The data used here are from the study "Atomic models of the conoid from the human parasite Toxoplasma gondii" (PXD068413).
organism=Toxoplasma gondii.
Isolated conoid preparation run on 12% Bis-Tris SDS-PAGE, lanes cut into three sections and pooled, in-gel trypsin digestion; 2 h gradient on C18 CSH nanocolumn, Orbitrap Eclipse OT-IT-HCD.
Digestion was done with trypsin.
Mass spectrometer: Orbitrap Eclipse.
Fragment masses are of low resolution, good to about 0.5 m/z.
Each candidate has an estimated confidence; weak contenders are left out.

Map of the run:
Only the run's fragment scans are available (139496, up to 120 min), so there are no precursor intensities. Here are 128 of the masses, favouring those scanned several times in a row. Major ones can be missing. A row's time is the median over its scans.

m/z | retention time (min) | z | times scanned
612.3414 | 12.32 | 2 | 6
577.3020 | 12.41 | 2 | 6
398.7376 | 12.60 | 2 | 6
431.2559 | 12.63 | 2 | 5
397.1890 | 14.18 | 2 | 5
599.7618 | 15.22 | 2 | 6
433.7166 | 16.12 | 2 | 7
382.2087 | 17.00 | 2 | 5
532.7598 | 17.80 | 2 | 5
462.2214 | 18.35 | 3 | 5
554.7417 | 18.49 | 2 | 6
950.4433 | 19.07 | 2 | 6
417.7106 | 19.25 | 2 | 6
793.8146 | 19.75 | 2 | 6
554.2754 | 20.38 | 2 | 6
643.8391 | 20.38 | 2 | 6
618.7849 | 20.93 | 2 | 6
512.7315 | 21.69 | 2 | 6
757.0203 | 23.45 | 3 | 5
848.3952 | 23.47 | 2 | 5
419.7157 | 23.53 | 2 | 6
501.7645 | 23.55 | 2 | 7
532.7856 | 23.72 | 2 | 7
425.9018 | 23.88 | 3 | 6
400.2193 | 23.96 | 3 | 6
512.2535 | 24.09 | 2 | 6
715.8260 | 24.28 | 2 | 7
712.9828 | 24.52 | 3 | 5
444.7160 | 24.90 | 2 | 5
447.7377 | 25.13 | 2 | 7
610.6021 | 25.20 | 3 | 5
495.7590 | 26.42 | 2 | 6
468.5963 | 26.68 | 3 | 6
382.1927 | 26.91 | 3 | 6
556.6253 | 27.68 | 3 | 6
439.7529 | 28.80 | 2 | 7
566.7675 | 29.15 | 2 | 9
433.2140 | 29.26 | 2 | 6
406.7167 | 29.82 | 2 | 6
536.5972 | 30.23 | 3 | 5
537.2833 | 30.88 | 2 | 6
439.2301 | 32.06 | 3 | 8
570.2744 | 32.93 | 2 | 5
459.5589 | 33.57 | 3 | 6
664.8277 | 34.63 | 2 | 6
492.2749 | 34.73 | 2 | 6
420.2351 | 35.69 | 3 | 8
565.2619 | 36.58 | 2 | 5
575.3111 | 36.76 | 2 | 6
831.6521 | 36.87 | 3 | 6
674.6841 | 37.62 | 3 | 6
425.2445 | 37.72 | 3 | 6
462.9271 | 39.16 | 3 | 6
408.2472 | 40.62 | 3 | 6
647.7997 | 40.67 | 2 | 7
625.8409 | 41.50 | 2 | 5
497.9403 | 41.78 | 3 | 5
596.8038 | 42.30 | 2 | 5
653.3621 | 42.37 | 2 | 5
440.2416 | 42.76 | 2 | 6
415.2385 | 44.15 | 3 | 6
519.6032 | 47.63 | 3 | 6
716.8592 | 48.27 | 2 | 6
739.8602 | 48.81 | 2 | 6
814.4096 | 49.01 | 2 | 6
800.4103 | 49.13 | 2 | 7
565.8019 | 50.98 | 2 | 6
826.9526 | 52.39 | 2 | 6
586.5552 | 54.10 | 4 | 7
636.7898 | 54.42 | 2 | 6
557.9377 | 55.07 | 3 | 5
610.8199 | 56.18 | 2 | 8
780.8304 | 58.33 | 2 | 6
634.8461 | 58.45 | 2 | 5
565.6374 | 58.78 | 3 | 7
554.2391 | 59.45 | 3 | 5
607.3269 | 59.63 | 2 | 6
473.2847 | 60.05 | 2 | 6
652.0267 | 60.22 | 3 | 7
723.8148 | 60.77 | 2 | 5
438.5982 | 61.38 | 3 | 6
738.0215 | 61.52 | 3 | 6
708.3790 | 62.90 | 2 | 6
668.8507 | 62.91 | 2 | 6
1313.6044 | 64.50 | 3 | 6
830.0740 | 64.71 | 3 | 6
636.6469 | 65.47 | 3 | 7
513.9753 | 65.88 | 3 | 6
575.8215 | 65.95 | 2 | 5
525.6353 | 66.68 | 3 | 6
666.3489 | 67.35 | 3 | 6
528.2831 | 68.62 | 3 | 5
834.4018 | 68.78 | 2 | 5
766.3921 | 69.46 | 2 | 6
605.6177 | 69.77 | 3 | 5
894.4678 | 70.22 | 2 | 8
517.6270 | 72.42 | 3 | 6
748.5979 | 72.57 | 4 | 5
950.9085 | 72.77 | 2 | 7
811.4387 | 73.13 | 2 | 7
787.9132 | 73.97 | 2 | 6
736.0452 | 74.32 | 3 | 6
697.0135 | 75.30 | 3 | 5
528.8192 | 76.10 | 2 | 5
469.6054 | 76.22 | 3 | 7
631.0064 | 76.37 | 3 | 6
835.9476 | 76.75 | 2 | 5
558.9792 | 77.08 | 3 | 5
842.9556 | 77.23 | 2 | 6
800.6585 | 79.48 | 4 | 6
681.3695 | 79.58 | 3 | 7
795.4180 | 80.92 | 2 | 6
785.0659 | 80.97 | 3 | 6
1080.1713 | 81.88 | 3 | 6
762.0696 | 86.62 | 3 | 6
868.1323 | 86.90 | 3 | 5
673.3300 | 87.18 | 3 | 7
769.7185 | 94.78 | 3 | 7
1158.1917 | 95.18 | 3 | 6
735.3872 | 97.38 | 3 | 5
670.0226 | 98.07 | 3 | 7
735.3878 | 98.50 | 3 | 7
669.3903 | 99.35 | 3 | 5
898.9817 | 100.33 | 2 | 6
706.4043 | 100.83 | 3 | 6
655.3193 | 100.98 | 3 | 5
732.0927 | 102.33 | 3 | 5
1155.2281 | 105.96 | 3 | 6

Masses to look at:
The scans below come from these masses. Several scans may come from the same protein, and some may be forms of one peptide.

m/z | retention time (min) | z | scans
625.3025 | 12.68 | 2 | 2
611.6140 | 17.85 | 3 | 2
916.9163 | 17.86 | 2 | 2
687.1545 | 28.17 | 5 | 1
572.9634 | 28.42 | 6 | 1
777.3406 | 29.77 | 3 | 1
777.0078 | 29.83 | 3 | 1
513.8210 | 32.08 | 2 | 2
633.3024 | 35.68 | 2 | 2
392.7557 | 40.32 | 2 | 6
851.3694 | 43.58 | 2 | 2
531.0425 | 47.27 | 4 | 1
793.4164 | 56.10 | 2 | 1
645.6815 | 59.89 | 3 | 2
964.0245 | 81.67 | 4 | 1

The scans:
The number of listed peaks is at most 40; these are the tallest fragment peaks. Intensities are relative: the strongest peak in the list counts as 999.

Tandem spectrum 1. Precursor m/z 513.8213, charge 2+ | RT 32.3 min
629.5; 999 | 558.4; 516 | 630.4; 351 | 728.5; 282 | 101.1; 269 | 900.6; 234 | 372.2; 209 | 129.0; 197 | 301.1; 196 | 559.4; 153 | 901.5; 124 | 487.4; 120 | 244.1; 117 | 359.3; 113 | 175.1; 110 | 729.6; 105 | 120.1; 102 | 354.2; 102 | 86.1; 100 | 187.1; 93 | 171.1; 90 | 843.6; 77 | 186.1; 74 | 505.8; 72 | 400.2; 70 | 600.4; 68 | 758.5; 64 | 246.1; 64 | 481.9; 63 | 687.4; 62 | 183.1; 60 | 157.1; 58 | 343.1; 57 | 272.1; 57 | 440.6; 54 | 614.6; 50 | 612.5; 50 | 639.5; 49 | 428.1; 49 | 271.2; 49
Ions assigned: -
Proposed sequence: unknown

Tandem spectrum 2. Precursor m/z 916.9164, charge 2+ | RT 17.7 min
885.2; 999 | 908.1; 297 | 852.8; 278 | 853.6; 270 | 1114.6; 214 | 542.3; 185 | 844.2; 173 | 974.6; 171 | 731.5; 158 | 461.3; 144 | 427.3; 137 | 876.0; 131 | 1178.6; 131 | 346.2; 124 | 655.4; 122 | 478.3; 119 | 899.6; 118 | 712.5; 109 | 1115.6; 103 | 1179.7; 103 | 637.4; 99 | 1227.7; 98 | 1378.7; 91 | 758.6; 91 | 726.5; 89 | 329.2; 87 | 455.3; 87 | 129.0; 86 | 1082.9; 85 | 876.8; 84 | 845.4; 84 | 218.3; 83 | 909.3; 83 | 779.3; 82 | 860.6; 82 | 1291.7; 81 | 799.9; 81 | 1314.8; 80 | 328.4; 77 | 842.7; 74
Ions assigned:
* 218.3 = y2
* 346.2 = y3
* 461.3 = y4
* 731.5 = y8
* 974.6 = y11
* 1178.6 = y13
* 1291.7 = y14
* 1378.7 = y15
* 758.6 = y16(2+)
* 455.3 = b4
* 542.3 = b5
* 655.4 = b6
* 712.5 = b7
* 328.4 = y3-H2O
* 329.2 = y3-NH3
* 637.4 = b6-H2O
* 427.3 = a4
* 860.6 = y18(2+) or y9
* 908.1 = precursor-H2O(2+)
* 1179.7 = y13 13C
Proposed sequence: LGM[Oxidation]HSLGM[Oxidation]GGEGGGVDQAK [firm, 99%]
Source protein: RNA recognition motif-containing protein (TGME49_268200, A0A125YJ75)

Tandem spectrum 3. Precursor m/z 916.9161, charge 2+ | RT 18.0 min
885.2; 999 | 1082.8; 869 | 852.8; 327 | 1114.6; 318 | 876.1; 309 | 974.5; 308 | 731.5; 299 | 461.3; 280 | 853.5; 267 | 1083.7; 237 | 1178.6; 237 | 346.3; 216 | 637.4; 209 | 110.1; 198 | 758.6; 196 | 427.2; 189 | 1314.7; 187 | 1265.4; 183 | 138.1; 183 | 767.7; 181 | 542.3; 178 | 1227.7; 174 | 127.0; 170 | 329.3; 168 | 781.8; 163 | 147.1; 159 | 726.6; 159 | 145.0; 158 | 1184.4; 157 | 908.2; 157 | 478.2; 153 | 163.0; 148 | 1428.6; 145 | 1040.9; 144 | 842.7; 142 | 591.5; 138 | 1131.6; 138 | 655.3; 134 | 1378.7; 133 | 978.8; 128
Same precursor as scan 2 and at about the same time. Shared peaks include that scan's b6, y3, y4, y8, y11, y13, y15 and y16(2+).
Ions assigned:
* 147.1 = y1
* 346.3 = y3
* 461.3 = y4
* 731.5 = y8
* 974.5 = y11
* 1178.6 = y13
* 1378.7 = y15
* 758.6 = y16(2+)
* 542.3 = b5
* 655.3 = b6
* 329.3 = y3-NH3
* 637.4 = b6-H2O
* 427.2 = a4
* 908.2 = precursor-H2O(2+)
* 110.1 = H immonium
Proposed sequence: LGM[Oxidation]HSLGM[Oxidation]GGEGGGVDQAK [firm, 99%]
Source protein: RNA recognition motif-containing protein (TGME49_268200, A0A125YJ75)

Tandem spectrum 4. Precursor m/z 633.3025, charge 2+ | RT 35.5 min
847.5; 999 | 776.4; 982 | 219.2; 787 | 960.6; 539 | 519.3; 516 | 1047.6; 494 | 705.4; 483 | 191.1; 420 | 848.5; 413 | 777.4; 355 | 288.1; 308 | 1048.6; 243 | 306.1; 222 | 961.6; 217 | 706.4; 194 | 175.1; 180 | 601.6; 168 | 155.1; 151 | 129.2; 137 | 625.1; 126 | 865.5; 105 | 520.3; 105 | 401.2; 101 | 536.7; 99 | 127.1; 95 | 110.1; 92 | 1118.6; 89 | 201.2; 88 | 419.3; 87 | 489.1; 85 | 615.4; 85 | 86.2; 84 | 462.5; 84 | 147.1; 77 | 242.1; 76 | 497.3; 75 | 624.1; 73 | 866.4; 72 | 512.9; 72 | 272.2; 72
Ions assigned:
* 175.1 = y1
* 519.3 = y4
* 705.4 = y6
* 776.4 = y7
* 847.5 = y8
* 960.6 = y9
* 1047.6 = y10
* 1118.6 = y11
* 219.2 = b2
* 306.1 = b3
* 419.3 = b4
* 201.2 = b2-H2O
* 401.2 = b4-H2O
* 191.1 = a2
* 288.1 = b3-H2O or y2
* 625.1 = precursor-NH3(2+)
* 86.2 = L/I immonium
* 520.3 = y4 13C
* 706.4 = y6 13C
* 777.4 = y7 13C
* 848.5 = y8 13C
* 961.6 = y9 13C
* 1048.6 = y10 13C
Proposed sequence: M[Oxidation]ASLAAADAC[Carbamidomethyl]IR [firm, 99%]
Source protein: RNA recognition motif-containing protein (TGME49_268200, A0A125YJ75)

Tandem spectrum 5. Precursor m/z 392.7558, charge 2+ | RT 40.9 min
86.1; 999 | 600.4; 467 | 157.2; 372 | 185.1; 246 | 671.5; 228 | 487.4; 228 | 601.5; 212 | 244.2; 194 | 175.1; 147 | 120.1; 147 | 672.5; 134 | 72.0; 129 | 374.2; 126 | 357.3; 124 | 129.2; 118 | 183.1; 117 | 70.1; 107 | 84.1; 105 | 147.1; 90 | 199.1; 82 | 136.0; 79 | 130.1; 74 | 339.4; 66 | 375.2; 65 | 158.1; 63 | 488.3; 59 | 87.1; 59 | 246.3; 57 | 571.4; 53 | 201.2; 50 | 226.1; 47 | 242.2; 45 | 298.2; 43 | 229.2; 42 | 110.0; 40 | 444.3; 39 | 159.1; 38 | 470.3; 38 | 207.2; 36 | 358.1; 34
Ions assigned: -
Proposed sequence: unknown

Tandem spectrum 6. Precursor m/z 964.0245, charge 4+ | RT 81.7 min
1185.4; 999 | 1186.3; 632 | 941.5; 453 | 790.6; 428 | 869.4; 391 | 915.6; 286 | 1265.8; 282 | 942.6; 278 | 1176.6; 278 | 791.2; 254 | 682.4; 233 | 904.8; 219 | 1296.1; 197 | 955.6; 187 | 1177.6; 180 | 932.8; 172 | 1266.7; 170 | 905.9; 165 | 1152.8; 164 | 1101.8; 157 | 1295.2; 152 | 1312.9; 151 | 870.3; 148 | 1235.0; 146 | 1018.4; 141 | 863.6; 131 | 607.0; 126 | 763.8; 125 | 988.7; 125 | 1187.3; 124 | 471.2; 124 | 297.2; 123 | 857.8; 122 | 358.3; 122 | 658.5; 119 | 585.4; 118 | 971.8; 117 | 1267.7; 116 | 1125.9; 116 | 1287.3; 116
Ions assigned:
* 585.4 = y5
* 682.4 = y6
* 1101.8 = y10
* 869.4 = y16(2+)
* 904.8 = y17(2+)
* 1018.4 = y19(2+)
* 1125.9 = y21(2+)
* 1295.2 = y25(2+)
* 863.6 = y25(3+)
* 971.8 = y29(3+)
* 941.5 = b10
* 1152.8 = b13
* 1265.8 = b14
* 942.6 = b10 13C
* 1266.7 = b14 13C
Proposed sequence: AGDRGVSQGLPGGLPVAATNNLAPLSQPLPHNAPPVEIK [good, 90%]
Source protein: RNA recognition motif-containing protein (TGME49_268200, A0A125YJ75)

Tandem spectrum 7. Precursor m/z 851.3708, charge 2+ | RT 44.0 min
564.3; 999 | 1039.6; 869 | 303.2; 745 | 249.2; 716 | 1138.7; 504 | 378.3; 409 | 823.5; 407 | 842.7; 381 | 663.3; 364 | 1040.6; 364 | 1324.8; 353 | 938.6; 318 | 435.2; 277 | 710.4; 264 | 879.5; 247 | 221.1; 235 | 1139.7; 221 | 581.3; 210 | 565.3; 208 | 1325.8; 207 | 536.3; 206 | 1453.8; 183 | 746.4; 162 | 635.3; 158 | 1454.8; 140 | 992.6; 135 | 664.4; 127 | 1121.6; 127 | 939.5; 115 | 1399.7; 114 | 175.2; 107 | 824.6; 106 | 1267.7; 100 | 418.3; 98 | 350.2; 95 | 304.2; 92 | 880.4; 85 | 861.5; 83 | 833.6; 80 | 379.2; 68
Ions assigned:
* 175.2 = y1
* 303.2 = y2
* 581.3 = y4
* 710.4 = y5
* 823.5 = y6
* 938.6 = y7
* 1039.6 = y8
* 1138.7 = y9
* 1267.7 = y10
* 1324.8 = y11
* 1453.8 = y12
* 249.2 = b2
* 378.3 = b3
* 435.2 = b4
* 564.3 = b5
* 663.3 = b6
* 879.5 = b8
* 992.6 = b9
* 1121.6 = b10
* 1399.7 = b12
* 746.4 = b7-H2O
* 861.5 = b8-H2O
* 221.1 = a2
* 350.2 = a3
* 536.3 = a5
* 635.3 = a6
* 418.3 = y3 or b4-NH3
* 842.7 = precursor-H2O(2+)
* 379.2 = b3 13C
* 565.3 = b5 13C
* 664.4 = b6 13C
* 824.6 = y6 13C
* 880.4 = b8 13C
* 939.5 = y7 13C
* 1040.6 = y8 13C
* 1139.7 = y9 13C
* 1325.8 = y11 13C
* 1454.8 = y12 13C
Proposed sequence: [Gln->pyro-Glu]-QHEGEVTDLEYDQR [firm, 99%]
Source protein: Transmembrane protein (TGRH88_083200, A0A7J6K6V1)

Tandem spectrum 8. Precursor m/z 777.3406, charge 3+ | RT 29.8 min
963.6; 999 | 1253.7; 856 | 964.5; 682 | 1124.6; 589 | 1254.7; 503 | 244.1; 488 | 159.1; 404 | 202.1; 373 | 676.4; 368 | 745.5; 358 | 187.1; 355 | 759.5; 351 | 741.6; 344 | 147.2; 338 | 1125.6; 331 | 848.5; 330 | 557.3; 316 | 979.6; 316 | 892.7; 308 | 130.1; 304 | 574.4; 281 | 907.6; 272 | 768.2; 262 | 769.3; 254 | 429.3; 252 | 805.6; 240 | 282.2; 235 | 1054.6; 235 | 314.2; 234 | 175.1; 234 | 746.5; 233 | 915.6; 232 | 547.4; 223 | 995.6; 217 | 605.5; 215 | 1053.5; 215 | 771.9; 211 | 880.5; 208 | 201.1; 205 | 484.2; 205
Ions assigned:
* 175.1 = y1
* 547.4 = y4
* 676.4 = y5
* 848.5 = y7
* 963.6 = y8
* 484.2 = y12(3+)
* 907.6 = y15(2+)
* 605.5 = y15(3+)
* 187.1 = b2
* 880.5 = b8
* 995.6 = b9
* 1124.6 = b10
* 1253.7 = b11
* 741.6 = b13(2+)
* 159.1 = a2
* 768.2 = b14-H2O(2+) or b14-NH3(2+)
* 964.5 = y8 13C
* 1125.6 = b10 13C
* 1254.7 = b11 13C
Proposed sequence: DAEAEHVQDEEIDATEDEKR with an M+1 precursor [firm, 99%]
Source protein: Translation initiation factor IF-3 protein (TGME49_224235, S8F0E3)

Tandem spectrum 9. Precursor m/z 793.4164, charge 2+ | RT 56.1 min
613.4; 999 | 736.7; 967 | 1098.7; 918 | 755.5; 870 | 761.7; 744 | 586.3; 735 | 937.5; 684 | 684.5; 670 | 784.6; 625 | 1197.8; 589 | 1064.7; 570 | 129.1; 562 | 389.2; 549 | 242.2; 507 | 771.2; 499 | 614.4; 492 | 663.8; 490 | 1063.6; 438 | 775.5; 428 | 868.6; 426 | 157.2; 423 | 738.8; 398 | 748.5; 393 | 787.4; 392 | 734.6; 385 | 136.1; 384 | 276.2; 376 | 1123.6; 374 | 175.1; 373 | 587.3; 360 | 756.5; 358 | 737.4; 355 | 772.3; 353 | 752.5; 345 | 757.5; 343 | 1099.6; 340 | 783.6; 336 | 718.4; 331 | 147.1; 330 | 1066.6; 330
Ions assigned:
* 147.1 = y1
* 613.4 = y6
* 684.5 = y7
* 755.5 = y8
* 868.6 = y9
* 1098.7 = y11
* 1197.8 = y12
* 242.2 = b3
* 389.2 = b4
* 718.4 = b7
* 129.1 = y1-H2O
* 157.2 = a2
* 784.6 = precursor-H2O(2+)
* 614.4 = y6 13C
* 756.5 = y8 13C
* 1099.6 = y11 13C
Proposed sequence: IAGM[Oxidation]VDDIAAPANAIK [firm, 99%]
Source protein: Translation initiation factor IF-3 protein (TGME49_224235, S8F0E3)

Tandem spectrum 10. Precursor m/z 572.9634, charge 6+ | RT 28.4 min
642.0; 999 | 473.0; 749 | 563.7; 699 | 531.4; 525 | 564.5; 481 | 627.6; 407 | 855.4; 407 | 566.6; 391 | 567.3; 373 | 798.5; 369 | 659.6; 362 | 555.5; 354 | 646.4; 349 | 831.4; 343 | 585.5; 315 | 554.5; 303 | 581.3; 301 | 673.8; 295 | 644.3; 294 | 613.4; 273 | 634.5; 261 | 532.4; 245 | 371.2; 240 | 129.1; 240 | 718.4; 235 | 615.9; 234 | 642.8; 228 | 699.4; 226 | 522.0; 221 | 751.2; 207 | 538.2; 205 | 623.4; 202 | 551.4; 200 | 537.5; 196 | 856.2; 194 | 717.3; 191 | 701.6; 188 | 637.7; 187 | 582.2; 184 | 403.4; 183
Ions assigned:
* 403.4 = y4
* 531.4 = y6
* 644.3 = y7
* 371.2 = y8(2+)
* 798.5 = y9
* 627.6 = y15(2+)
* 637.7 = y22(3+)
* 581.3 = b5
* 718.4 = b6
* 855.4 = b25(3+)
* 532.4 = y6 13C
Proposed sequence: KGEEHHVQHLLNVHAASHGPAAQGGAGPLGAGAQK with an M+1 precursor [good, 85%]
Source protein: RNA recognition motif-containing protein (TGME49_268200, A0A125YJ75)

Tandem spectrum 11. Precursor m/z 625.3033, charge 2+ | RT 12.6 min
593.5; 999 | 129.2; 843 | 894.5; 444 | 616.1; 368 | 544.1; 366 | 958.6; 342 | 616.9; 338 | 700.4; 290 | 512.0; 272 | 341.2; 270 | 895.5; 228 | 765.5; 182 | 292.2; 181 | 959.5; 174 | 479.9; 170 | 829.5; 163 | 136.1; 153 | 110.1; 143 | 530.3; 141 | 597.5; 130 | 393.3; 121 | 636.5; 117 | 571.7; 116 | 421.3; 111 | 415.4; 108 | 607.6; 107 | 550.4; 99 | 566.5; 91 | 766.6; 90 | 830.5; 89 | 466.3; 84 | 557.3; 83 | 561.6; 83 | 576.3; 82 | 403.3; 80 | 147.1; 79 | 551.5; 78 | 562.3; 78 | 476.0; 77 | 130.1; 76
Ions assigned:
* 530.3 = y4
* 700.4 = y6
* 829.5 = y7
* 415.4 = y7(2+)
* 958.6 = y8
* 479.9 = y8(2+)
* 544.1 = y9(2+)
* 292.2 = b2
* 421.3 = b3
* 550.4 = b4
* 403.3 = b3-H2O
* 393.3 = y3 or a3
* 616.1 = precursor-H2O(2+)
* 110.1 = H immonium
* 830.5 = y7 13C
* 959.5 = y8 13C
Proposed sequence: YKEEGLHAM[Oxidation]R [firm, 99%]
Source protein: RNA recognition motif-containing protein (TGME49_268200, A0A125YJ75)

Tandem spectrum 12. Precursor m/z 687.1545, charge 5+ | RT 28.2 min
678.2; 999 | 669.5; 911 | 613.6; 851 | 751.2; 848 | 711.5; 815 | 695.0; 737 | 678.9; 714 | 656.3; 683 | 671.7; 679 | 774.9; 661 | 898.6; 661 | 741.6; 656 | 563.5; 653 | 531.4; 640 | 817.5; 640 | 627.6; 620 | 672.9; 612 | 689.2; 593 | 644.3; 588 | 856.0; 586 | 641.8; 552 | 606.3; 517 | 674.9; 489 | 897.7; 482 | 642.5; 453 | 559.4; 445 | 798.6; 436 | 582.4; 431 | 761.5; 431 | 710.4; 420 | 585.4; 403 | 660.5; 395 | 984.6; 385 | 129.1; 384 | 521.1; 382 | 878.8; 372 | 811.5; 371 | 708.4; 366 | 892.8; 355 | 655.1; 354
Ions assigned:
* 531.4 = y6
* 644.3 = y7
* 741.6 = y8
* 798.6 = y9
* 817.5 = b7
* 655.1 = b11(2+)
* 761.5 = b13(2+)
* 695.0 = b19(3+)
Proposed sequence: KGEEHHVQHLLNVHAASHGPAAQGGAGPLGAGAQK [good, 90%]
Source protein: RNA recognition motif-containing protein (TGME49_268200, A0A125YJ75)

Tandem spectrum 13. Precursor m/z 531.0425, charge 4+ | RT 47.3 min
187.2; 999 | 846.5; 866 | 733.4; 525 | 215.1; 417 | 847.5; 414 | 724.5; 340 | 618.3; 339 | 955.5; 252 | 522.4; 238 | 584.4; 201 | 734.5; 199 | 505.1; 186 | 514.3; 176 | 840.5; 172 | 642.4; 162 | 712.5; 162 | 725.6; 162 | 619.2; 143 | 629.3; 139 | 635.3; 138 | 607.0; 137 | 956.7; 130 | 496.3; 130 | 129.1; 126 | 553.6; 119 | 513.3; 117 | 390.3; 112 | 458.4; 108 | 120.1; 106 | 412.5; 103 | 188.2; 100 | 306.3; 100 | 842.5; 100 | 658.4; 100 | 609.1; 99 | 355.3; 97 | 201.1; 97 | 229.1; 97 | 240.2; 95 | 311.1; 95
Ions assigned:
* 355.3 = y3
* 513.3 = y5
* 584.4 = y6
* 712.5 = y7
* 840.5 = y9
* 955.5 = y10
* 607.0 = y13(2+)
* 642.4 = y14(2+)
* 514.3 = b6
* 306.3 = b7(2+)
* 724.5 = b8
* 635.3 = b21(3+)
* 129.1 = y1-H2O
* 215.1 = a3
* 496.3 = b6-H2O or y5-NH3
* 725.6 = b8 13C
* 956.7 = y10 13C
Proposed sequence: GKGLASPLLAGSLDGAQASAHAK with an M+1 precursor [firm, 99%]
Source protein: RNA recognition motif-containing protein (TGME49_268200, A0A125YJ75)

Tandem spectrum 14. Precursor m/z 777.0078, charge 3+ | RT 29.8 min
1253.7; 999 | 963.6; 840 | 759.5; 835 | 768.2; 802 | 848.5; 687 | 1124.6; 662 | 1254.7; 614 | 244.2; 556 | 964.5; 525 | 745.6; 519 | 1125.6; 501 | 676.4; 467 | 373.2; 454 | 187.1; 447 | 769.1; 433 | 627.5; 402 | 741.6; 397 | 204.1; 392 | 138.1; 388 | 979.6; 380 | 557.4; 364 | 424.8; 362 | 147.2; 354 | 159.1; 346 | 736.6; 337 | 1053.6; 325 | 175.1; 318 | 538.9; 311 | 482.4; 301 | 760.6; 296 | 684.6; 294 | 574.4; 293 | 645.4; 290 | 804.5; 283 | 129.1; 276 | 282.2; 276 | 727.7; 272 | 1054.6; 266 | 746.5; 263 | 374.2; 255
Ions assigned:
* 175.1 = y1
* 676.4 = y5
* 848.5 = y7
* 963.6 = y8
* 482.4 = y8(2+)
* 538.9 = y9(2+)
* 187.1 = b2
* 1124.6 = b10
* 1253.7 = b11
* 627.5 = b11(2+)
* 741.6 = b13(2+)
* 964.5 = y8 13C
* 1125.6 = b10 13C
* 1254.7 = b11 13C
Proposed sequence: DAEAEHVQDEEIDATEDEKR [good, 90%]
Source protein: Translation initiation factor IF-3 protein (TGME49_224235, S8F0E3)

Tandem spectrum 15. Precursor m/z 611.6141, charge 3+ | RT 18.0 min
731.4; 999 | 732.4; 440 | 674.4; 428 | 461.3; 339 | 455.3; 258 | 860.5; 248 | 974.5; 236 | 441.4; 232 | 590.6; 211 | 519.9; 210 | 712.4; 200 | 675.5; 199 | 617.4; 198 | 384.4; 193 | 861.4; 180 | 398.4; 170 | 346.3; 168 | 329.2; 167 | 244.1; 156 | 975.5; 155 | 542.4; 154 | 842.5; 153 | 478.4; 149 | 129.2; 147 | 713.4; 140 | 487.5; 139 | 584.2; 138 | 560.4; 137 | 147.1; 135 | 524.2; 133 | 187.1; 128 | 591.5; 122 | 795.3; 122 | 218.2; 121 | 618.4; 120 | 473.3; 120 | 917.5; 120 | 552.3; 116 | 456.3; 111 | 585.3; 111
Same neutral mass as scan 2, at another charge and at about the same time. The peaks in common include that scan's b4, b7, y2, y3, y4, y8 and y11.
Ions assigned:
* 147.1 = y1
* 218.2 = y2
* 346.3 = y3
* 461.3 = y4
* 560.4 = y5
* 617.4 = y6
* 674.4 = y7
* 731.4 = y8
* 917.5 = y10
* 974.5 = y11
* 455.3 = b4
* 712.4 = b7
* 487.5 = b10(2+)
* 129.2 = y1-H2O
* 524.2 = b5-H2O
* 478.4 = b10-H2O(2+)
* 542.4 = b5 or y5-H2O
* 860.5 = y9 or y18(2+)
* 675.5 = y7 13C
* 732.4 = y8 13C
* 975.5 = y11 13C
Proposed sequence: LGM[Oxidation]HSLGM[Oxidation]GGEGGGVDQAK [firm, 99%]
Source protein: RNA recognition motif-containing protein (TGME49_268200, A0A125YJ75)

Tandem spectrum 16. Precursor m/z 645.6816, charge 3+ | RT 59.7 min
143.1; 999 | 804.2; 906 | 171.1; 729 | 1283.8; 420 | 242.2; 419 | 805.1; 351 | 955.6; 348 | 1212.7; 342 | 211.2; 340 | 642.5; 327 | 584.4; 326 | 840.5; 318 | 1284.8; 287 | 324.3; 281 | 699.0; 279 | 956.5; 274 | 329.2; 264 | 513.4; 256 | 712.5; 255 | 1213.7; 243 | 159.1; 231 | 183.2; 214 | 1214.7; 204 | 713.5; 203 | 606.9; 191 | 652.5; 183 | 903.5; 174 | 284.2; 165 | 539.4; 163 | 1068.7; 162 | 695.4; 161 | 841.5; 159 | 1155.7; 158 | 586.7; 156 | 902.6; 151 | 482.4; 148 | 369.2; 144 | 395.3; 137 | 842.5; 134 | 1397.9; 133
Ions assigned:
* 513.4 = y5
* 584.4 = y6
* 712.5 = y7
* 840.5 = y9
* 955.6 = y10
* 1068.7 = y11
* 1155.7 = y12
* 1212.7 = y13
* 606.9 = y13(2+)
* 1283.8 = y14
* 642.5 = y14(2+)
* 699.0 = y15(2+)
* 804.2 = y17(2+)
* 171.1 = b2
* 242.2 = b3
* 329.2 = b4
* 539.4 = b6
* 652.5 = b7
* 695.4 = y7-NH3
* 143.1 = a2
* 841.5 = y9 13C
* 1213.7 = y13 13C
* 1284.8 = y14 13C
Proposed sequence: GLASPLLAGSLDGAQASAHAK [firm, 99%]
Source protein: RNA recognition motif-containing protein (TGME49_268200, A0A125YJ75)

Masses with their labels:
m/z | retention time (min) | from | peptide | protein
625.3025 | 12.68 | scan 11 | YKEEGLHAM[Oxidation]R | RNA recognition motif-containing protein (A0A125YJ75)
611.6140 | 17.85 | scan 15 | LGM[Oxidation]HSLGM[Oxidation]GGEGGGVDQAK | RNA recognition motif-containing protein (A0A125YJ75)
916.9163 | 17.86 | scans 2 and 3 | LGM[Oxidation]HSLGM[Oxidation]GGEGGGVDQAK | RNA recognition motif-containing protein (A0A125YJ75)
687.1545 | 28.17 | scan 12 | KGEEHHVQHLLNVHAASHGPAAQGGAGPLGAGAQK | RNA recognition motif-containing protein (A0A125YJ75)
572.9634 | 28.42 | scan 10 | KGEEHHVQHLLNVHAASHGPAAQGGAGPLGAGAQK with an M+1 precursor | RNA recognition motif-containing protein (A0A125YJ75)
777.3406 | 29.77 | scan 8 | DAEAEHVQDEEIDATEDEKR with an M+1 precursor | Translation initiation factor IF-3 protein (S8F0E3)
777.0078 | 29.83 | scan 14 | DAEAEHVQDEEIDATEDEKR | Translation initiation factor IF-3 protein (S8F0E3)
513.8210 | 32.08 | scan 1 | unknown | -
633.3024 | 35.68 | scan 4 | M[Oxidation]ASLAAADAC[Carbamidomethyl]IR | RNA recognition motif-containing protein (A0A125YJ75)
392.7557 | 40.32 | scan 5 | unknown | -
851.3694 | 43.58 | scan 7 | [Gln->pyro-Glu]-QHEGEVTDLEYDQR | Transmembrane protein (A0A7J6K6V1)
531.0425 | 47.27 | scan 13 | GKGLASPLLAGSLDGAQASAHAK with an M+1 precursor | RNA recognition motif-containing protein (A0A125YJ75)
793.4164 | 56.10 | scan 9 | IAGM[Oxidation]VDDIAAPANAIK | Translation initiation factor IF-3 protein (S8F0E3)
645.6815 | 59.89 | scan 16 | GLASPLLAGSLDGAQASAHAK | RNA recognition motif-containing protein (A0A125YJ75)
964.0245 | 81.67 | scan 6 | AGDRGVSQGLPGGLPVAATNNLAPLSQPLPHNAPPVEIK | RNA recognition motif-containing protein (A0A125YJ75)

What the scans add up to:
- Scans 2, 3, 4, 6, 10, 11, 12, 13, 15 and 16: 7 peptides of RNA recognition motif-containing protein (TGME49_268200, A0A125YJ75). These scans cover residues 21-43, 65-103, 150-161, 188-206, 255-264 and 485-519 of its 648 residues.
- Scans 8, 9 and 14: 2 peptides of Translation initiation factor IF-3 protein (TGME49_224235, S8F0E3). These scans cover residues 395-414 and 487-502 of its 549 residues.